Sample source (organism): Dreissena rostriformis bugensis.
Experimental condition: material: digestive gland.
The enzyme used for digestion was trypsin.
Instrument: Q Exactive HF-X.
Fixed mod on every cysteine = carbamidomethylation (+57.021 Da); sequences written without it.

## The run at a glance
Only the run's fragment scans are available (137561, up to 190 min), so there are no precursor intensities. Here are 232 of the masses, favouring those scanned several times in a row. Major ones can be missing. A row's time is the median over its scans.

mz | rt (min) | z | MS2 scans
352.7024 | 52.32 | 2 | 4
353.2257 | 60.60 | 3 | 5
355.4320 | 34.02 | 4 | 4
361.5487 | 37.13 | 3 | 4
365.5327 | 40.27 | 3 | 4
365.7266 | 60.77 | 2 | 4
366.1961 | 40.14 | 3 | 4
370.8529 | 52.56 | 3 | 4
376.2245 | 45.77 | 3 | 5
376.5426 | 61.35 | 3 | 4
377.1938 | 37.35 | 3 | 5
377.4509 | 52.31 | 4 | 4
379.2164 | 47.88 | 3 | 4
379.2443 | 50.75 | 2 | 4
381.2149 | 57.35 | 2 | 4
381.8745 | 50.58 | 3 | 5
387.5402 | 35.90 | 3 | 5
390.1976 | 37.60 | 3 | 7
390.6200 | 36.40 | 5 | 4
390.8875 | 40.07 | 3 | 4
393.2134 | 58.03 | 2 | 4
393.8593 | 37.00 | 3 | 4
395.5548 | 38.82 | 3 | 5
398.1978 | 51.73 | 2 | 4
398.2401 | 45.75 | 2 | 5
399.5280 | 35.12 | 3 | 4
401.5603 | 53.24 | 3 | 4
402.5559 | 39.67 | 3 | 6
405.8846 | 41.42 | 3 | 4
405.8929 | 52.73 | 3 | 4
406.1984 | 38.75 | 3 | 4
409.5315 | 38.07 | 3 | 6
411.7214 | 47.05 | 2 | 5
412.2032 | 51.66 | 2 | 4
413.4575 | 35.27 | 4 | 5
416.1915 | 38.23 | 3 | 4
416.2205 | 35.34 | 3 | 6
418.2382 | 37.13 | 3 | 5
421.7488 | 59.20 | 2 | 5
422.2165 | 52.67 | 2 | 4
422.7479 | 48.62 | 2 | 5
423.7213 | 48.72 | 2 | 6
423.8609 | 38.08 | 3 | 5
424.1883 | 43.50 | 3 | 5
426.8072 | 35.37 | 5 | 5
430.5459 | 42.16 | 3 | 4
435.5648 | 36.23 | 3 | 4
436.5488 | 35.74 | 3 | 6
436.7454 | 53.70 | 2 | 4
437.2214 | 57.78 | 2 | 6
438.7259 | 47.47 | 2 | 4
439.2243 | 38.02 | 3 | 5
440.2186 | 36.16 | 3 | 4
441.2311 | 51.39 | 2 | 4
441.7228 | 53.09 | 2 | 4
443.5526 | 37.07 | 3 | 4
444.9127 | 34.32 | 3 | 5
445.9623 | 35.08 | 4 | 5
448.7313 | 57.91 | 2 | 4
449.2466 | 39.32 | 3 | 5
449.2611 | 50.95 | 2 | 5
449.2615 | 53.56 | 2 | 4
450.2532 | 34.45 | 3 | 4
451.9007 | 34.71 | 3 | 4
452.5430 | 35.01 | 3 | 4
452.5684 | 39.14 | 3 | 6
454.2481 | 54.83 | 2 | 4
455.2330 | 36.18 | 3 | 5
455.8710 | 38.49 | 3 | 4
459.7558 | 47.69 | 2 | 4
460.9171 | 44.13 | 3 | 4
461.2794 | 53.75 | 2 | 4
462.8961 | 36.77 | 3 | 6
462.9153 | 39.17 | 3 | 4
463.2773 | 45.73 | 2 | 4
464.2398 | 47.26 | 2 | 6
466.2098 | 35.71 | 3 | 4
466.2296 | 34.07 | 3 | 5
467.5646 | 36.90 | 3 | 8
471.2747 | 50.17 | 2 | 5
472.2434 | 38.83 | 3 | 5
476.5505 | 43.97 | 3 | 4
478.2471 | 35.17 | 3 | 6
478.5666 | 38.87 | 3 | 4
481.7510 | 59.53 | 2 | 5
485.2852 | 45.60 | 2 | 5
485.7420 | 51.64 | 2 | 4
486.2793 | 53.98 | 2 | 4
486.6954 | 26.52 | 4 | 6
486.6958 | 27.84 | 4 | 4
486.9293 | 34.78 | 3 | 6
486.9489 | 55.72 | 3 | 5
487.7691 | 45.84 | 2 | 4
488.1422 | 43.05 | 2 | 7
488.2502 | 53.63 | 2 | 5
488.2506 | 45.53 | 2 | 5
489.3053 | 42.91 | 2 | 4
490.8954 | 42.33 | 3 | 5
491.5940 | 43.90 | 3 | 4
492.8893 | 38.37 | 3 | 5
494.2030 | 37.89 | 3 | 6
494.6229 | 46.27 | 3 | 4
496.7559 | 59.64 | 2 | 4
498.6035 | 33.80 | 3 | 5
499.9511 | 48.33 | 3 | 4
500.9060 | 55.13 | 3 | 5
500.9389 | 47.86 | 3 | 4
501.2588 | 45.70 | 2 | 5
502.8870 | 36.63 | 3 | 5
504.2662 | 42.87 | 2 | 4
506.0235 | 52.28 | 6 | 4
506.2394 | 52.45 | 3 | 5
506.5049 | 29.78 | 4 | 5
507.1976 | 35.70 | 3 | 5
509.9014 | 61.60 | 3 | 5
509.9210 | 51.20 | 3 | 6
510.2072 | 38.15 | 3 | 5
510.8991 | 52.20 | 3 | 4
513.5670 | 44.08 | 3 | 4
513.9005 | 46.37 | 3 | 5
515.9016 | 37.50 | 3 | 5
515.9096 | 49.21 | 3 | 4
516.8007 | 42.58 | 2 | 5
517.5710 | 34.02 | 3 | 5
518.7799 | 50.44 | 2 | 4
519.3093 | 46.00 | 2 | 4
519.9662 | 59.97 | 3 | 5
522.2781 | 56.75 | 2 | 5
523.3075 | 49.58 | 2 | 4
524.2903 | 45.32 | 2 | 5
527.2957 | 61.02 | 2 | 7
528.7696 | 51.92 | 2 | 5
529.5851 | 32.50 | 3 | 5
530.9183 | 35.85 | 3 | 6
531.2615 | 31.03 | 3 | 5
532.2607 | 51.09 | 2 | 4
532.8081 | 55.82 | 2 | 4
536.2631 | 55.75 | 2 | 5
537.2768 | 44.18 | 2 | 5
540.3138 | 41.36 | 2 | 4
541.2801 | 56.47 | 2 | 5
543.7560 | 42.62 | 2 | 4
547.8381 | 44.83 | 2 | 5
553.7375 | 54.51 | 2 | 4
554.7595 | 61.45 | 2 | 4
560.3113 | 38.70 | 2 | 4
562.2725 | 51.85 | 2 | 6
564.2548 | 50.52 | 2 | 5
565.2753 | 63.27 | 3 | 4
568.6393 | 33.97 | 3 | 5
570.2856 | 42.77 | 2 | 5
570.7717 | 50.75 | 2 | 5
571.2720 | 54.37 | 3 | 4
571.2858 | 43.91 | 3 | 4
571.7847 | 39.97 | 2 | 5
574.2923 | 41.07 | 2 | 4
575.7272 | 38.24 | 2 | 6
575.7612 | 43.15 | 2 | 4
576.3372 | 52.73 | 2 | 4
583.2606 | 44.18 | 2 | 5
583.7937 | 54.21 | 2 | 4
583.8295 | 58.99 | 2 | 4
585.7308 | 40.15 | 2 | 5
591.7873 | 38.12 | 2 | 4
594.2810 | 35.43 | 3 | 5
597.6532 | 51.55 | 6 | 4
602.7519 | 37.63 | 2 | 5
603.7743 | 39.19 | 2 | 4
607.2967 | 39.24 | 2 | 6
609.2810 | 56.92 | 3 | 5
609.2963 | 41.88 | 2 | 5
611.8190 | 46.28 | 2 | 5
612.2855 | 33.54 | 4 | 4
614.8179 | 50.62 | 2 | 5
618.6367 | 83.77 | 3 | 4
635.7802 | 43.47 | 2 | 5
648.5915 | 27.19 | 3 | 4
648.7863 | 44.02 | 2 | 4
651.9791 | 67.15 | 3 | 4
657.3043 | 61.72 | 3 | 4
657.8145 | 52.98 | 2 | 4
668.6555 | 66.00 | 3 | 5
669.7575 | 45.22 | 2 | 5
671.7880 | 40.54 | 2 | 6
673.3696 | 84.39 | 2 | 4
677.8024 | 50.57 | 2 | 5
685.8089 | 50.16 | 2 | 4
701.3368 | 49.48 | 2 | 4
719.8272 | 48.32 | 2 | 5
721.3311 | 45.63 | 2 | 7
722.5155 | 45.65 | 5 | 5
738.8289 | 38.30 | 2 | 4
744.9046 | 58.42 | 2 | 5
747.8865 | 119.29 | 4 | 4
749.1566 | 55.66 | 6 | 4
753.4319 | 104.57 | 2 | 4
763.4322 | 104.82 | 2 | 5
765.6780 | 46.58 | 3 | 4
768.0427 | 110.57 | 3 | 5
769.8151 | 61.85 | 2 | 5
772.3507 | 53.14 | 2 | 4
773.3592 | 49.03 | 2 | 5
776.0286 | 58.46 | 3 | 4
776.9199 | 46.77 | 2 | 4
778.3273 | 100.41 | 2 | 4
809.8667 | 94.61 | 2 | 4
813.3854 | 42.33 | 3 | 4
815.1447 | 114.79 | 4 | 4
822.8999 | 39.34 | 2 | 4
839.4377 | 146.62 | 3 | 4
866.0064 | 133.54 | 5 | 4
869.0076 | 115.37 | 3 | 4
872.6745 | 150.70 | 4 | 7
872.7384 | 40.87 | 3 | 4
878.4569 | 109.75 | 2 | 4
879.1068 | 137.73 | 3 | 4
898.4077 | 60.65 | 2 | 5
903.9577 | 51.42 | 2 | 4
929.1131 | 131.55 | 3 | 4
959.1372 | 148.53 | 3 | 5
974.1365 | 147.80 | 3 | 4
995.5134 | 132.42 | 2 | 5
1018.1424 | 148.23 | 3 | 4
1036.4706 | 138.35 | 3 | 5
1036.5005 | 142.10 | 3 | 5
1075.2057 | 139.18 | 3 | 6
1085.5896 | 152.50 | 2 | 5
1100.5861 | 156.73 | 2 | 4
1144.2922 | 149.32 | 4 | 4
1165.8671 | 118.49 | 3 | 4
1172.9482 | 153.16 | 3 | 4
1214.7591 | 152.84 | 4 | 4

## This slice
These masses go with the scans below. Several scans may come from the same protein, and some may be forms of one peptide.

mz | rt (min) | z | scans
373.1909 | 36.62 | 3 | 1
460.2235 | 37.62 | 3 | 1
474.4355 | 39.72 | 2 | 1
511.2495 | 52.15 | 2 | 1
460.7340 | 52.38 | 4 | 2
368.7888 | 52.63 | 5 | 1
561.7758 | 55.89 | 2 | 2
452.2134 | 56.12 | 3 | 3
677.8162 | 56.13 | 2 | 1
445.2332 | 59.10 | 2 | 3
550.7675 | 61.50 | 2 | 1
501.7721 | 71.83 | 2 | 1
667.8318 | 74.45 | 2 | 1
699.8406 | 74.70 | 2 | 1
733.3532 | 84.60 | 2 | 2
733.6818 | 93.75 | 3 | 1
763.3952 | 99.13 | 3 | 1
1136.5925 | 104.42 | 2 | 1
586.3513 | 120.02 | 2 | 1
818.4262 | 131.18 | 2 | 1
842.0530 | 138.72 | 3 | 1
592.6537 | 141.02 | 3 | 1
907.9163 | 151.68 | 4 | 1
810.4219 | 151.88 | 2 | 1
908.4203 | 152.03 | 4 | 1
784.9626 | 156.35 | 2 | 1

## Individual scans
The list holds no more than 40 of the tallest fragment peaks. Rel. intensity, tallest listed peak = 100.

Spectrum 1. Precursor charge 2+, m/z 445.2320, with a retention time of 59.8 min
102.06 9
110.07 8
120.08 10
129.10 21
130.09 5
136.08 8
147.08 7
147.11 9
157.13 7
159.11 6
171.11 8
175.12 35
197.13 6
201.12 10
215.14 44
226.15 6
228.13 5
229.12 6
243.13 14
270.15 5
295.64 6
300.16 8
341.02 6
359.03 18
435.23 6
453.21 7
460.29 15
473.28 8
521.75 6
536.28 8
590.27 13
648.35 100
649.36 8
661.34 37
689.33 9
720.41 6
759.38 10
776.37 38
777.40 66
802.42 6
Interpreted peaks:
175.12 y1 +R
473.28 y4 +NIA
661.34 y6 +GM
776.37 y7 +D
229.12 b2 +ID
201.12 a2
Peptide call: IDGMNIAR
How sure: very high, 98%
Also possible: none in contention

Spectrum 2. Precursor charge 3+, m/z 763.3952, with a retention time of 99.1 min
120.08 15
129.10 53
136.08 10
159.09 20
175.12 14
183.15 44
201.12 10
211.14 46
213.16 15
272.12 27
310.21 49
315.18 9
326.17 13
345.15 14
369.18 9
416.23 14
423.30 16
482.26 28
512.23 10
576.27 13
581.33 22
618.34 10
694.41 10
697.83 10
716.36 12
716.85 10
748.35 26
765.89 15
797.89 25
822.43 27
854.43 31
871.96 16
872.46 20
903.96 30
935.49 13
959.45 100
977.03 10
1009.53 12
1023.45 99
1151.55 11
Interpreted peaks: no assignments
Peptide call: unidentified

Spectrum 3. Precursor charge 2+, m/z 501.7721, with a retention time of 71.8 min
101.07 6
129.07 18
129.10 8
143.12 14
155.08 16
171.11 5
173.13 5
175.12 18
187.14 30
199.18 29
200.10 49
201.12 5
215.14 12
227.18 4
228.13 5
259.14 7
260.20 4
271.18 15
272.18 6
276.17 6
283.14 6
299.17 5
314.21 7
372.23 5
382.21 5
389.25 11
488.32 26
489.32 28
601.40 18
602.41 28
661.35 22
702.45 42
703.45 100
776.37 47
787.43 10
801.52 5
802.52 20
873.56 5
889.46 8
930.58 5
Compared with scan 1, this peptide measures about 113.08 Da heavier. Shared peaks include scan 1's y1, y6 and y7.
Interpreted peaks:
175.12 y1 +R
661.35 y6
776.37 y7 +D
889.46 y8 +I
227.18 b2 +II
199.18 a2
314.21 a3
299.17 NIA internal
Peptide call: IIDGMNIAR
How sure: very high, 99%
Also possible: none in contention

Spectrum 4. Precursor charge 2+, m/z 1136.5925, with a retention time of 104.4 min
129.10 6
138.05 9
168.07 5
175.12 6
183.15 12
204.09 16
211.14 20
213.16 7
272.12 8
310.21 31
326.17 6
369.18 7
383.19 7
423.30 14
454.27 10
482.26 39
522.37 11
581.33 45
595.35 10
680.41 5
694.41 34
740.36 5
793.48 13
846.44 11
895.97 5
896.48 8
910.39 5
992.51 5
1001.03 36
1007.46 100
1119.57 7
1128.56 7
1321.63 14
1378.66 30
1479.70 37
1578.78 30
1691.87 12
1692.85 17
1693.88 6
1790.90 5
Interpreted peaks: no assignments
Peptide call: no peptide assigned

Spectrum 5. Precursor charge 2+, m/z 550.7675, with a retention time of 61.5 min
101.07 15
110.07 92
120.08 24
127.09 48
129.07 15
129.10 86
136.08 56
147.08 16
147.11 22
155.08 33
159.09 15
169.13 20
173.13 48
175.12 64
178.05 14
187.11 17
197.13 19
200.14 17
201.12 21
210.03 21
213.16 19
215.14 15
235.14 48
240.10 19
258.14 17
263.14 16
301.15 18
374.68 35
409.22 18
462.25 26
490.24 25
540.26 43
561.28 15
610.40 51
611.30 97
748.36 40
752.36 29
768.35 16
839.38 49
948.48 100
Interpreted peaks:
175.12 y1 +R
409.22 y3 +YA
540.26 y4 +M
611.30 y5 +A
748.36 y6 +H
374.68 y6++
240.10 b2 +(pyro)-QQ
490.24 b4 +LH
561.28 b5 +A
462.25 a4
101.07 Q immonium
110.07 H immonium
136.08 Y immonium
Peptide call: (pyro)-QQLHAMYAR
How sure: very high, 99%
Also possible: none in contention

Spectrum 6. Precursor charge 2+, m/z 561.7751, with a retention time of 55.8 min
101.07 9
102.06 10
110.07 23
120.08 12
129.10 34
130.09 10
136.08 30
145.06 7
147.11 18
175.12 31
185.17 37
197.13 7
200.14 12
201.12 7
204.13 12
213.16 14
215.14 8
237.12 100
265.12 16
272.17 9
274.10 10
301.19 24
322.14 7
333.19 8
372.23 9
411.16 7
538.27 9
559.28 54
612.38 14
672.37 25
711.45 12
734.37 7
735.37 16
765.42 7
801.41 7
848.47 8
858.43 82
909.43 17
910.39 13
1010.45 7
Interpreted peaks:
175.12 y1 +R
333.19 y3 +SA
559.28 y5 +PE
672.37 y6 +L
801.41 y7 +E
858.43 y8 +G
265.12 b2 +TY
322.14 b3 +G
237.12 a2
102.06 E immonium
136.08 Y immonium
Peptide call: TYGELPESAR
How sure: very high, 99%
Also possible: none in contention

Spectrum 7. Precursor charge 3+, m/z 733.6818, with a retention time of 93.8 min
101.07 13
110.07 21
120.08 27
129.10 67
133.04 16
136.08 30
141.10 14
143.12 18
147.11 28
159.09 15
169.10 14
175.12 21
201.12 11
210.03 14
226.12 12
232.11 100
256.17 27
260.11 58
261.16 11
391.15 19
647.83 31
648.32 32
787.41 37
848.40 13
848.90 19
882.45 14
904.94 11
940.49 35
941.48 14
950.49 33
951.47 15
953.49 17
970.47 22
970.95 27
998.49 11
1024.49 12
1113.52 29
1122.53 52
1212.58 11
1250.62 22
Interpreted peaks:
175.12 y1 +R
787.41 y6
950.49 y7 +Y
1122.53 y9 +GD
1250.62 y10 +K
848.40 y15++
904.94 y16++ +L
970.47 y17++ +M
260.11 b2 +CV
391.15 b3 +M
133.04 a1
232.11 a2
201.12 LS internal
136.08 Y immonium
848.90 y15++ isotope
Peptide call: CVMLSGETAKGDYPLECLR
How sure: high, 90%
Also possible: none in contention

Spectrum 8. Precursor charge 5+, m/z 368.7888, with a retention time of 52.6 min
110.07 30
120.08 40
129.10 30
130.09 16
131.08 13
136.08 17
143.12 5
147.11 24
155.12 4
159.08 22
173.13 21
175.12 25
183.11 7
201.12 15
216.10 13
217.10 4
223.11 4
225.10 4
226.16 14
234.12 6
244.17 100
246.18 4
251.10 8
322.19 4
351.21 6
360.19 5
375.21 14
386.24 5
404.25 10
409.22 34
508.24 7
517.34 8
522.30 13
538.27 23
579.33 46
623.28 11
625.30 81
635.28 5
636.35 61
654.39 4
Interpreted peaks:
147.11 y1 +K
246.18 y2 +V
404.25 y4 +GT
517.34 y5 +L
654.39 y6 +H
538.27 y14+++
375.21 b3 +LNF
129.10 y1-H2O
130.09 y1-NH3
386.24 y4-H2O
409.22 HLGT internal
110.07 H immonium
120.08 F immonium
136.08 Y immonium
Peptide call: LNFSHGTHEYHLGTVK
How sure: high, 90%
Also possible: none in contention

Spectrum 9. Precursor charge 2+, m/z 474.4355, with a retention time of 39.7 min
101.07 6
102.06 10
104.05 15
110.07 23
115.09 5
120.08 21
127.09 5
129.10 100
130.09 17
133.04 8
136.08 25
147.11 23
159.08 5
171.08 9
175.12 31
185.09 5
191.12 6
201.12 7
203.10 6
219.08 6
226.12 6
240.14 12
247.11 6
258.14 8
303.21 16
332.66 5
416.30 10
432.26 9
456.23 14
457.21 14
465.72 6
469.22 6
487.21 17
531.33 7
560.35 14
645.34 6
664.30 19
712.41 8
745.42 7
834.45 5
Interpreted peaks: no assignments
Peptide call: unidentified

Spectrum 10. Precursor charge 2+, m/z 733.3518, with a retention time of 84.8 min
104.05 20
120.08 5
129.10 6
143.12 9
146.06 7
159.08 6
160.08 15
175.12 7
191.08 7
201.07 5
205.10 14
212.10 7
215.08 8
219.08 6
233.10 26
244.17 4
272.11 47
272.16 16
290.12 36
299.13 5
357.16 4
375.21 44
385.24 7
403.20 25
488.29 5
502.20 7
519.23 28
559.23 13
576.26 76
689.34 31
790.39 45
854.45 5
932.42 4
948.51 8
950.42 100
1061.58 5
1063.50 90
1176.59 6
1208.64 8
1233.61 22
Interpreted peaks:
175.12 y1 +R
519.23 y4 +PSC
576.26 y5 +G
689.34 y6 +I
790.39 y7 +T
950.42 y8 +C
1063.50 y9 +I
1176.59 y10 +I
1233.61 y11 +G
233.10 b2 +MT
290.12 b3 +G
403.20 b4 +I
502.20 y4-NH3
559.23 y5-NH3
215.08 b2-H2O
272.11 b3-H2O
205.10 a2
375.21 a4
159.08 TG internal
272.16 TGI internal
385.24 TGII internal
104.05 M immonium
Peptide call: MTGIICTIGPSCR
How sure: very high, 99%
Also possible: none in contention

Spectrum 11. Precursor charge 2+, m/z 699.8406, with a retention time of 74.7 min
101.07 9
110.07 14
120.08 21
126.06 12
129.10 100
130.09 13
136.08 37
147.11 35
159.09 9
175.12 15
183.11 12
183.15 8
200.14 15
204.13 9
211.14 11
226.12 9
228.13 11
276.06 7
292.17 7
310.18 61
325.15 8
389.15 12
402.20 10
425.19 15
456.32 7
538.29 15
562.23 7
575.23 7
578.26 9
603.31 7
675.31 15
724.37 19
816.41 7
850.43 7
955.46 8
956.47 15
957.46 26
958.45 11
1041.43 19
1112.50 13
Interpreted peaks:
147.11 y1 +K
310.18 y2 +Y
538.29 y4 +ID
724.37 y5 +W
1112.50 y8 +DCI
402.20 b4
562.23 b5 +C
675.31 b6 +I
129.10 y1-H2O
130.09 y1-NH3
292.17 y2-H2O
956.47 b8-H2O
957.46 b8-NH3
276.06 DC internal
389.15 DCI internal
575.23 DCIW internal
578.26 WIDY internal
136.08 Y immonium
159.09 W immonium
Peptide call: GTKDCIWIDYK
How sure: very high, 99%
Also possible: none in contention

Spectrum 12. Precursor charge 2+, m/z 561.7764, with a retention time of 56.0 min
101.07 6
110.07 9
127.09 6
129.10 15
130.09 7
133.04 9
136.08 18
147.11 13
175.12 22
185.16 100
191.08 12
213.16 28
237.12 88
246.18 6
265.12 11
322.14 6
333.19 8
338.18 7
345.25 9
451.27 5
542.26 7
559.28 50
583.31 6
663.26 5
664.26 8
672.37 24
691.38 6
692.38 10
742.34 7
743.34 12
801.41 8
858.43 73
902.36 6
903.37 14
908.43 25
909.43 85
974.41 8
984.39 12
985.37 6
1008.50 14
Same precursor as scan 6 and at about the same time. Shared peaks include scan 6's b2, b3, y1, y3, y5, y6, y7 and y8.
Interpreted peaks:
175.12 y1 +R
333.19 y3 +SA
559.28 y5 +PE
672.37 y6 +L
801.41 y7 +E
858.43 y8 +G
265.12 b2 +TY
322.14 b3 +G
542.26 y5-NH3
237.12 a2
136.08 Y immonium
Peptide call: TYGELPESAR
How sure: very high, 99%
Also possible: none in contention

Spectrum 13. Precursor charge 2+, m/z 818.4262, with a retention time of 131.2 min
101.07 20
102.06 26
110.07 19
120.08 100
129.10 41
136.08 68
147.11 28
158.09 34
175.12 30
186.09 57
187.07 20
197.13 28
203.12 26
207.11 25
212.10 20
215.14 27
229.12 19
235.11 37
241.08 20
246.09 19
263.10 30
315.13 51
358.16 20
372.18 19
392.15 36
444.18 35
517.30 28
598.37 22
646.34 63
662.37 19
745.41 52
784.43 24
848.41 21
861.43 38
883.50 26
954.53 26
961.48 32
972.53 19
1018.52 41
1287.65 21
Interpreted peaks:
175.12 y1 +R
662.37 y6
263.10 b2 +FD
392.15 b3 +E
158.09 y1-NH3
598.37 y6-CH4SO
784.43 y8-CH4SO
883.50 y9-CH4SO
235.11 a2
358.16 DEI internal
102.06 E immonium
120.08 F immonium
Peptide call: FDEILAVADGIM(ox)VAR
How sure: high, 90%
Also possible: none in contention

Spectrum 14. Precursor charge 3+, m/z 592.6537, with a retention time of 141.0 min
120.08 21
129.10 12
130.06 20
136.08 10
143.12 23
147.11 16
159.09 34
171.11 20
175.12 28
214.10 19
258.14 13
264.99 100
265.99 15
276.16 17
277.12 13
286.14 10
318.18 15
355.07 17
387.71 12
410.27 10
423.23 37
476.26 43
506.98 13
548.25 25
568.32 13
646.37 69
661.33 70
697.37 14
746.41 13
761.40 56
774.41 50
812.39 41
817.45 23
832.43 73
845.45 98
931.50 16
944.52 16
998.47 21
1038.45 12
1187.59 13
Interpreted peaks:
175.12 y1 +R
476.26 y4 +MVA
646.37 y6 +GI
761.40 y7 +D
832.43 y8 +A
931.50 y9 +V
548.25 b4
661.33 b5 +I
774.41 b6 +L
387.71 b6++
845.45 b7 +A
423.23 b7++
944.52 b8 +V
1187.59 b11 +ADG
746.41 a6
817.45 a7
143.12 AV-CO internal
171.11 AV internal
286.14 VAD internal
120.08 F immonium
Peptide call: RFDEILAVADGIMVAR
How sure: very high, 99%
Also possible: none in contention

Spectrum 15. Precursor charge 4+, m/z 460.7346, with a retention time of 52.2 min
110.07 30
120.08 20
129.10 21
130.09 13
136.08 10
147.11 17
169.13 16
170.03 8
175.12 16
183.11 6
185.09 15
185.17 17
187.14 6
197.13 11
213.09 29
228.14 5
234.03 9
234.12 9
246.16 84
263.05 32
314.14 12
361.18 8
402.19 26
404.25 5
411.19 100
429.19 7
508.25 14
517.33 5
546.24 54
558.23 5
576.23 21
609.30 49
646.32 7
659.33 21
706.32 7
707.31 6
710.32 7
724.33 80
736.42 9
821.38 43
Same neutral mass as scan 8, in a different charge state and at about the same time. Shared peaks include that scan's y1, y4 and y5.
Interpreted peaks:
147.11 y1 +K
404.25 y4 +GTV
517.33 y5 +L
228.14 b2 +LN
129.10 y1-H2O
130.09 y1-NH3
710.32 b12-NH3++
110.07 H immonium
120.08 F immonium
136.08 Y immonium
Peptide call: LNFSHGTHEYHLGTVK
How sure: high, 90%
Also possible: none in contention

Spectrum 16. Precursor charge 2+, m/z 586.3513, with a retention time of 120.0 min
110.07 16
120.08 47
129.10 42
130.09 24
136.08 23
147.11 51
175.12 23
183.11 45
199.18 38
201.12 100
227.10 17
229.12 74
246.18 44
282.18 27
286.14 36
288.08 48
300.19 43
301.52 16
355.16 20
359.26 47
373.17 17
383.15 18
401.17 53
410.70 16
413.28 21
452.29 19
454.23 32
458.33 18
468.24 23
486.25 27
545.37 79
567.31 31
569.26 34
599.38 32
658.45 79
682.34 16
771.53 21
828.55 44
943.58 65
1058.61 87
Interpreted peaks:
147.11 y1 +K
246.18 y2 +V
359.26 y3 +I
458.33 y4 +V
545.37 y5 +S
658.45 y6 +I
771.53 y7 +L
828.55 y8 +G
943.58 y9 +D
1058.61 y10 +D
229.12 b2 +ID
401.17 b4 +DG
129.10 y1-H2O
130.09 y1-NH3
383.15 b4-H2O
201.12 a2
373.17 a4
282.18 ISV-H2O internal
286.14 DGL internal
288.08 DDG internal
300.19 ISV internal
413.28 LISV internal
Peptide call: IDDGLISVIVK
How sure: very high, 99%
Also possible: none in contention

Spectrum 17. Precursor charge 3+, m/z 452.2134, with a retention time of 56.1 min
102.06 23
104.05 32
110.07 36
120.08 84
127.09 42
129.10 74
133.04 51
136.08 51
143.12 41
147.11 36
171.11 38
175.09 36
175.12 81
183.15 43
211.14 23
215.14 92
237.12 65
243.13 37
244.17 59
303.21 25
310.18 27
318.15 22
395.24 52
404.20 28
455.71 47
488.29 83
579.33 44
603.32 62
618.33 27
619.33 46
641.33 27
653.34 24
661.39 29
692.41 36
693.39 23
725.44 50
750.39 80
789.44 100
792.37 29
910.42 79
Interpreted peaks:
175.12 y1 +R
303.21 y2 +K
488.29 y4 +GQ
603.32 y5 +D
750.39 y6 +F
910.42 y7 +C
455.71 y7++
243.13 b2 +LE
215.14 a2
102.06 E immonium
104.05 M immonium
120.08 F immonium
133.04 C(cam) immonium
Peptide call: LEAMCFDGQKR
How sure: very high, 99%
Also possible: none in contention

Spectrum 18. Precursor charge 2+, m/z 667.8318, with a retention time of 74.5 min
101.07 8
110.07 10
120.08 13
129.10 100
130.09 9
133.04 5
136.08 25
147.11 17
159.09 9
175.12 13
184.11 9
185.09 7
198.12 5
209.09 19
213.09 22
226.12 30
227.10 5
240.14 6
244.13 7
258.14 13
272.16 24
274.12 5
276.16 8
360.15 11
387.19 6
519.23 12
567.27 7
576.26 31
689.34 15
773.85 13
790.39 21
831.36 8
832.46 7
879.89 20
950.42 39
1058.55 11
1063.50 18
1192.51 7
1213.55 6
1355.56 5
Against scan 10, the neutral mass is about 131.04 Da lighter. The peaks in common include scan 10's y1, y4, y5, y6, y7, y8 and y9. Moved by the same mass: scan 10's b4 to 272.16 (b3 here).
Interpreted peaks:
175.12 y1 +R
519.23 y4 +PSC
576.26 y5 +G
689.34 y6 +I
790.39 y7 +T
950.42 y8 +C
1063.50 y9 +I
272.16 b3 +TGI
387.19 y7-NH3++
133.04 C(cam) immonium
Peptide call: TGIICTIGPSCR
How sure: very high, 99%
Also possible: none in contention

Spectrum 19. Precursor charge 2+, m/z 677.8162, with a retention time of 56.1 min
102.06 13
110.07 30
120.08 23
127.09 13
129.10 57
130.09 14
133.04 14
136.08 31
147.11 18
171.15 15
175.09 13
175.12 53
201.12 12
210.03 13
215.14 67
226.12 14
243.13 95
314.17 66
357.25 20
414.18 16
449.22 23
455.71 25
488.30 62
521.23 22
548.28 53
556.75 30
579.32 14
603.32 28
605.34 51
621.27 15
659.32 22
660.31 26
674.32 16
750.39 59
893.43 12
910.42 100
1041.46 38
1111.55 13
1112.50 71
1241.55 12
Same neutral mass as scan 17, at another charge and at about the same time. The peaks in common include scan 17's b2, y1, y4, y5, y6, y7 and y7++.
Interpreted peaks:
175.12 y1 +R
488.30 y4 +GQK
603.32 y5 +D
750.39 y6 +F
910.42 y7 +C
455.71 y7++
1041.46 y8 +M
521.23 y8++
1112.50 y9 +A
556.75 y9++
1241.55 y10 +E
621.27 y10++
243.13 b2 +LE
314.17 b3 +A
215.14 a2
102.06 E immonium
120.08 F immonium
133.04 C(cam) immonium
Peptide call: LEAMCFDGQKR
How sure: very high, 99%
Also possible: none in contention

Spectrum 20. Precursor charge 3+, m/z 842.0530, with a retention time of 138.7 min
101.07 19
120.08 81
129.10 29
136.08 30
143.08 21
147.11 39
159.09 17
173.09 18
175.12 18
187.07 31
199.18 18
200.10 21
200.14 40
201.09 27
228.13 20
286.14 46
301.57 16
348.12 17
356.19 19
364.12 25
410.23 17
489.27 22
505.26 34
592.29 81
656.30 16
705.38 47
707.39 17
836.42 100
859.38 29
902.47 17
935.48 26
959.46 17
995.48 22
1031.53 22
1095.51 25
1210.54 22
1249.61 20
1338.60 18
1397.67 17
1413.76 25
Interpreted peaks:
147.11 y1 +K
505.26 y5
592.29 y6 +S
705.38 y7 +L
836.42 y8 +M
935.48 y9 +V
1095.51 y10 +C
1210.54 y11 +D
1338.60 y13 +GA
201.09 b2 +AE
859.38 b9
129.10 y1-H2O
200.14 y2-H2O
173.09 a2
187.07 AD internal
286.14 DVA internal
356.19 VANA internal
Peptide call: AETSDVANAVLDGADCVMLSGETAK
How sure: high, 90%
Also possible: none in contention

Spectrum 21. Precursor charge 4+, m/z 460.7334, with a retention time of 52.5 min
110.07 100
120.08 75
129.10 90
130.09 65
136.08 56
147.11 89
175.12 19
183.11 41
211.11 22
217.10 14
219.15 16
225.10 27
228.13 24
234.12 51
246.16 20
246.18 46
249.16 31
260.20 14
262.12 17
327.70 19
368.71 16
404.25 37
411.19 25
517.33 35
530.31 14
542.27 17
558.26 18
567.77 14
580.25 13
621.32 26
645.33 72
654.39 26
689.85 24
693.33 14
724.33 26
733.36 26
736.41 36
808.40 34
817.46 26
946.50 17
Same neutral mass as scan 8, at another charge and at about the same time. The peaks in common include that scan's y1, y2, y4, y5 and y6.
Interpreted peaks:
147.11 y1 +K
246.18 y2 +V
404.25 y4 +GT
517.33 y5 +L
654.39 y6 +H
327.70 y6++
817.46 y7 +Y
946.50 y8 +E
621.32 y11++ +GTH
689.85 y12++ +H
733.36 y13++ +S
228.13 b2 +LN
129.10 y1-H2O
130.09 y1-NH3
211.11 b2-NH3
225.10 SH internal
234.12 NF-CO internal
262.12 NF internal
110.07 H immonium
120.08 F immonium
136.08 Y immonium
Peptide call: LNFSHGTHEYHLGTVK
How sure: very high, 99%
Also possible: none in contention

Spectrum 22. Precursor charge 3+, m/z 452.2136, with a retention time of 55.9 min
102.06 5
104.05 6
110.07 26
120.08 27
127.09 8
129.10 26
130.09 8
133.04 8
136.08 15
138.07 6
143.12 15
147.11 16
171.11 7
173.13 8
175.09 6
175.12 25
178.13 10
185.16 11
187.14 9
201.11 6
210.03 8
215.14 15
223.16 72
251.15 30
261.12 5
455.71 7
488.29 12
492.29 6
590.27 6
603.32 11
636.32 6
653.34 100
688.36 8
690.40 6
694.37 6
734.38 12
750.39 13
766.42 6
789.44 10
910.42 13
The same precursor as scan 17 and at about the same time. Recurring here: scan 17's y1, y4, y5, y6, y7 and y7++.
Interpreted peaks:
175.12 y1 +R
488.29 y4 +GQK
603.32 y5 +D
750.39 y6 +F
910.42 y7 +C
455.71 y7++
215.14 a2
102.06 E immonium
104.05 M immonium
120.08 F immonium
133.04 C(cam) immonium
Peptide call: LEAMCFDGQKR
How sure: very high, 99%
Also possible: none in contention

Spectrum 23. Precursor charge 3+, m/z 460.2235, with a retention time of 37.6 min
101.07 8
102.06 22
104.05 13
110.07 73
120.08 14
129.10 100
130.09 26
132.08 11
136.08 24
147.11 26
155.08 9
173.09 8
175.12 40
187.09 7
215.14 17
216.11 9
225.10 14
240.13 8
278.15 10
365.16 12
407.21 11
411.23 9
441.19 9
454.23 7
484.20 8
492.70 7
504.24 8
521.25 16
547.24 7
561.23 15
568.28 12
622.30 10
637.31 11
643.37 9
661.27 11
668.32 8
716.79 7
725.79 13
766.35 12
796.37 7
Interpreted peaks:
175.12 y1 +R
407.21 y3 +TM
521.25 y4 +N
622.30 y5 +T
504.24 y10++
568.28 y11++ +K
216.11 a2
104.05 M immonium
Peptide call: GWKPGSGSTNTMR
How sure: very high, 99%
Also possible: none in contention

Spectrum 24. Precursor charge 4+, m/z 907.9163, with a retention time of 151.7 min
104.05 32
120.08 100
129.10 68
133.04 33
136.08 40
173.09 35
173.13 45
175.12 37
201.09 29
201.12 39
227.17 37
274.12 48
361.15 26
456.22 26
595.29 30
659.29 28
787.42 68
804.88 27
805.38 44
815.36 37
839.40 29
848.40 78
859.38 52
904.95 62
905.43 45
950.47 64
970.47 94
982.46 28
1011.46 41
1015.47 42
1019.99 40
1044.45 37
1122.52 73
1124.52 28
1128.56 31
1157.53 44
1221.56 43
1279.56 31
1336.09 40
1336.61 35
Interpreted peaks:
175.12 y1 +R
787.42 y6
950.47 y7 +Y
1122.52 y9 +GD
804.88 y14++
848.40 y15++ +S
904.95 y16++ +L
970.47 y17++ +M
1019.99 y18++ +V
1157.53 y20++ +DC
1221.56 y22++ +GA
201.09 b2 +AE
859.38 b9
839.40 y15-H2O++
173.09 a2
173.13 LS-CO internal
201.12 LS internal
274.12 CL internal
104.05 M immonium
133.04 C(cam) immonium
136.08 Y immonium
805.38 y14++ isotope
Peptide call: AETSDVANAVLDGADCVMLSGETAKGDYPLECLR as its M+1 isotope
How sure: moderate, 75%
Also possible: AETSDVAN(deam)AVLDGADCVMLSGETAKGDYPLECLR [very low, 10%]
Deamidation and a 13C precursor both add about 1 Da.

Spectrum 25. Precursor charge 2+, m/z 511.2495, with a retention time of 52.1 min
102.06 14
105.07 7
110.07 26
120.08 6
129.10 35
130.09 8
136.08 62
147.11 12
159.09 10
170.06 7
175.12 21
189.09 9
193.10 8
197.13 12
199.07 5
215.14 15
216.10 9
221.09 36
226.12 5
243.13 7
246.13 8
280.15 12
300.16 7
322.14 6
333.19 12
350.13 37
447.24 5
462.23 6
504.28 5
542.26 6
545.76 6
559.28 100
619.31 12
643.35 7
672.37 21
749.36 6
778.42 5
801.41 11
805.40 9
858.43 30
Compared with scan 6, the neutral mass is about 101.05 Da lighter. Shared peaks include scan 6's y1, y3, y5, y6, y7 and y8. Moved by the same mass: scan 6's b3 to 221.09 (b2 here).
Interpreted peaks:
175.12 y1 +R
333.19 y3 +SA
462.23 y4 +E
559.28 y5 +P
280.15 y5++
672.37 y6 +L
801.41 y7 +E
858.43 y8 +G
221.09 b2 +YG
350.13 b3 +E
542.26 b5-H2O
193.10 a2
322.14 a3
215.14 EL-CO internal
243.13 EL internal
300.16 GEL internal
102.06 E immonium
136.08 Y immonium
Peptide call: YGELPESAR
How sure: very high, 99%
Also possible: none in contention

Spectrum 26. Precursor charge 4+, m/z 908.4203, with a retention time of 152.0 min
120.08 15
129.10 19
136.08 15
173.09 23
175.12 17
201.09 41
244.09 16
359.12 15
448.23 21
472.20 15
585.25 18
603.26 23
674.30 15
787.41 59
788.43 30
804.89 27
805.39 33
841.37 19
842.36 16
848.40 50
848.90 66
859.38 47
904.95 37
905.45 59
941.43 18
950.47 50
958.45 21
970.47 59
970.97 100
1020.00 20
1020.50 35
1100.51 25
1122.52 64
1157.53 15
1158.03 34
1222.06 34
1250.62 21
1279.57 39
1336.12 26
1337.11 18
Interpreted peaks:
175.12 y1 +R
448.23 y3 +CL
787.41 y6 +PLE
950.47 y7 +Y
1122.52 y9 +GD
1250.62 y10 +K
804.89 y14++
848.40 y15++ +S
904.95 y16++ +L
970.47 y17++ +M
1020.00 y18++ +V
1157.53 y20++ +DC
201.09 b2 +AE
603.26 b6
674.30 b7 +A
859.38 b9 +NA
958.45 b10 +V
585.25 b6-H2O
841.37 b9-H2O
842.36 b9-NH3
173.09 a2
244.09 DGA internal
359.12 DGAD internal
136.08 Y immonium
805.39 y14++ isotope
848.90 y15++ isotope
905.45 y16++ isotope
970.97 y17++ isotope
1020.50 y18++ isotope
1158.03 y20++ isotope
Peptide call: AETSDVANAVLDGADCVMLSGETAKGDYPLECLR as its M+3 isotope
How sure: very high, 99%
Also possible: none in contention

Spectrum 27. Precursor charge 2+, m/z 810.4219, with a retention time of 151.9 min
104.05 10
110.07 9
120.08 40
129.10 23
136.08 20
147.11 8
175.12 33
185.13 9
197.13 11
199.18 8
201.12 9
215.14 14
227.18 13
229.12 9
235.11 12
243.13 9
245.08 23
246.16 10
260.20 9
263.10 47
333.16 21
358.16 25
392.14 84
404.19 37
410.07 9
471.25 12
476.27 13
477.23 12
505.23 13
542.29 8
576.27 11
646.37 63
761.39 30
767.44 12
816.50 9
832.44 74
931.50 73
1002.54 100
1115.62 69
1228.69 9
Relative to scan 13, this peptide measures about 16.01 Da lighter. Recurring here: that scan's b2, b3 and y1. Shifted by that mass: that scan's y6 to 646.37.
Interpreted peaks:
175.12 y1 +R
246.16 y2 +A
476.27 y4 +MV
646.37 y6 +GI
761.39 y7 +D
832.44 y8 +A
931.50 y9 +V
1002.54 y10 +A
1115.62 y11 +L
263.10 b2 +FD
392.14 b3 +E
505.23 b4 +I
235.11 a2
477.23 a4
185.13 LA internal
199.18 IL-CO internal
215.14 EI-CO internal
227.18 IL internal
243.13 EI internal
245.08 DE internal
358.16 DEI internal
471.25 DEIL internal
104.05 M immonium
120.08 F immonium
Peptide call: FDEILAVADGIMVAR
How sure: very high, 99%
Also possible: none in contention

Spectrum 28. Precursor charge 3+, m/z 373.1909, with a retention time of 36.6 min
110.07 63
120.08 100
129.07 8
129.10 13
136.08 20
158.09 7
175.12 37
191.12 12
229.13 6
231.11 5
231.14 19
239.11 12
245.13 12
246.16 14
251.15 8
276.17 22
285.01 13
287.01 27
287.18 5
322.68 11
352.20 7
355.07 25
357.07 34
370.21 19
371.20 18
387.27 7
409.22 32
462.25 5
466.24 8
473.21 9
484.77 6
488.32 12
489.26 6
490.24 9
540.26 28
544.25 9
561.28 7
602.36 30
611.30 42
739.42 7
Against scan 5, this peptide measures about 17.03 Da heavier. The peaks in common include scan 5's y1, y3, y4 and y5.
Interpreted peaks:
175.12 y1 +R
246.16 y2 +A
409.22 y3 +Y
540.26 y4 +M
611.30 y5 +A
158.09 y1-NH3
239.11 b2-H2O
352.20 b3-H2O
489.26 b4-H2O
490.24 b4-NH3
245.13 b4-H2O++
561.28 b5-NH3
229.13 a2
251.15 LH internal
110.07 H immonium
136.08 Y immonium
Peptide call: QQLHAMYAR
How sure: very high, 99%
Also possible: none in contention
Likely co-fragmented peptide: FAGTHNTVIR (3+), giving y3 387.27, y4 488.32, y5 602.36, y6 739.42

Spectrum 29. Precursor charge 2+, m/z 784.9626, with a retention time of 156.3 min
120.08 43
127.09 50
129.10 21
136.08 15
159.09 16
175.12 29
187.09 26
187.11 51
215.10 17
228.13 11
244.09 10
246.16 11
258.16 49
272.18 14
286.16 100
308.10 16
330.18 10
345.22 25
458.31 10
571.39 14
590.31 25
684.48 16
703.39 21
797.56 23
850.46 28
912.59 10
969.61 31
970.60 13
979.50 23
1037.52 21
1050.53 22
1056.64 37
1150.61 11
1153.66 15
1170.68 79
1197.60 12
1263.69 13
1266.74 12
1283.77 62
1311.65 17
Interpreted peaks:
175.12 y1 +R
345.22 y3 +GL
458.31 y4 +L
571.39 y5 +L
684.48 y6 +I
797.56 y7 +I
912.59 y8 +D
969.61 y9 +G
1056.64 y10 +S
1170.68 y11 +N
1283.77 y12 +I
286.16 b2 +VW
1153.66 y11-NH3
1266.74 y12-NH3
258.16 a2
228.13 IN internal
159.09 W immonium
Peptide call: VWINSGDIILLGLR
How sure: very high, 99%
Also possible: none in contention

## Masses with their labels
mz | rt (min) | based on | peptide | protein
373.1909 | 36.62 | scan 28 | QQLHAMYAR | Pyruvate kinase (A0A9D4I507)
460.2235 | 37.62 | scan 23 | GWKPGSGSTNTMR | Pyruvate kinase (A0A9D4I507)
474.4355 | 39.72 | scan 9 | not assigned | -
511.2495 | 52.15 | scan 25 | YGELPESAR | Eukaryotic translation initiation factor 4C (A0A9D4D1Z4)
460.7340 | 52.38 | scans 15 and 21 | LNFSHGTHEYHLGTVK | Pyruvate kinase (A0A9D4I507)
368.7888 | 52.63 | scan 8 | LNFSHGTHEYHLGTVK | Pyruvate kinase (A0A9D4I507)
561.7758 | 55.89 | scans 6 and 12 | TYGELPESAR | Eukaryotic translation initiation factor 4C (A0A9D4D1Z4)
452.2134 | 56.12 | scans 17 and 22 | LEAMCFDGQKR | Eukaryotic translation initiation factor 4C (A0A9D4D1Z4)
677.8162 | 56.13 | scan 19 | LEAMCFDGQKR | Eukaryotic translation initiation factor 4C (A0A9D4D1Z4)
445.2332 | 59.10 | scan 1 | IDGMNIAR | Pyruvate kinase (A0A9D4I507)
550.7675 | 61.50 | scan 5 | (pyro)-QQLHAMYAR | Pyruvate kinase (A0A9D4I507)
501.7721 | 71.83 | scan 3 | IIDGMNIAR | Pyruvate kinase (A0A9D4I507)
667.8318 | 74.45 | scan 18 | TGIICTIGPSCR | Pyruvate kinase (A0A9D4I507)
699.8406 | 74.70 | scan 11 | GTKDCIWIDYK | Pyruvate kinase (A0A9D4I507)
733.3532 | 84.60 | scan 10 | MTGIICTIGPSCR | Pyruvate kinase (A0A9D4I507)
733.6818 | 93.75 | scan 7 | CVMLSGETAKGDYPLECLR | Pyruvate kinase (A0A9D4I507)
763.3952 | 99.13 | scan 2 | not assigned | -
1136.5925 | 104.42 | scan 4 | not assigned | -
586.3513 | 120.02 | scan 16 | IDDGLISVIVK | Pyruvate kinase (A0A9D4I507)
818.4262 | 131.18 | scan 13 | FDEILAVADGIM(ox)VAR | Pyruvate kinase (A0A9D4I507)
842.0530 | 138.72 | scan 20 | AETSDVANAVLDGADCVMLSGETAK | Pyruvate kinase (A0A9D4I507)
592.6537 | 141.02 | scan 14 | RFDEILAVADGIMVAR | Pyruvate kinase (A0A9D4I507)
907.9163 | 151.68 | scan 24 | AETSDVANAVLDGADCVMLSGETAKGDYPLECLR as its M+1 isotope (uncertain) | Pyruvate kinase (A0A9D4I507)
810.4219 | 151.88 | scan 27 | FDEILAVADGIMVAR | Pyruvate kinase (A0A9D4I507)
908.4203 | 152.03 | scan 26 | AETSDVANAVLDGADCVMLSGETAKGDYPLECLR as its M+3 isotope | Pyruvate kinase (A0A9D4I507)
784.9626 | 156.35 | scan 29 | VWINSGDIILLGLR | Eukaryotic translation initiation factor 4C (A0A9D4D1Z4)

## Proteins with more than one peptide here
- Scans 1, 3, 5, 7, 8, 10, 11, 13, 14, 15, 16, 18, 20, 21, 23, 24, 26, 27 and 28: 14 peptides of Pyruvate kinase (DPMN_181123, A0A9D4I507, Dreissena polymorpha). These scans cover residues 72-80, 100-112, 121-145, 204-214, 228-238, 331-346, 395-428 and 566-578 of its 630 residues.
- Scans 6, 12, 17, 19, 22, 25 and 29: 4 peptides of Eukaryotic translation initiation factor 4C (DPMN_042913, A0A9D4D1Z4, Dreissena polymorpha). These scans cover residues 47-57, 69-82 and 105-114 of its 144 residues.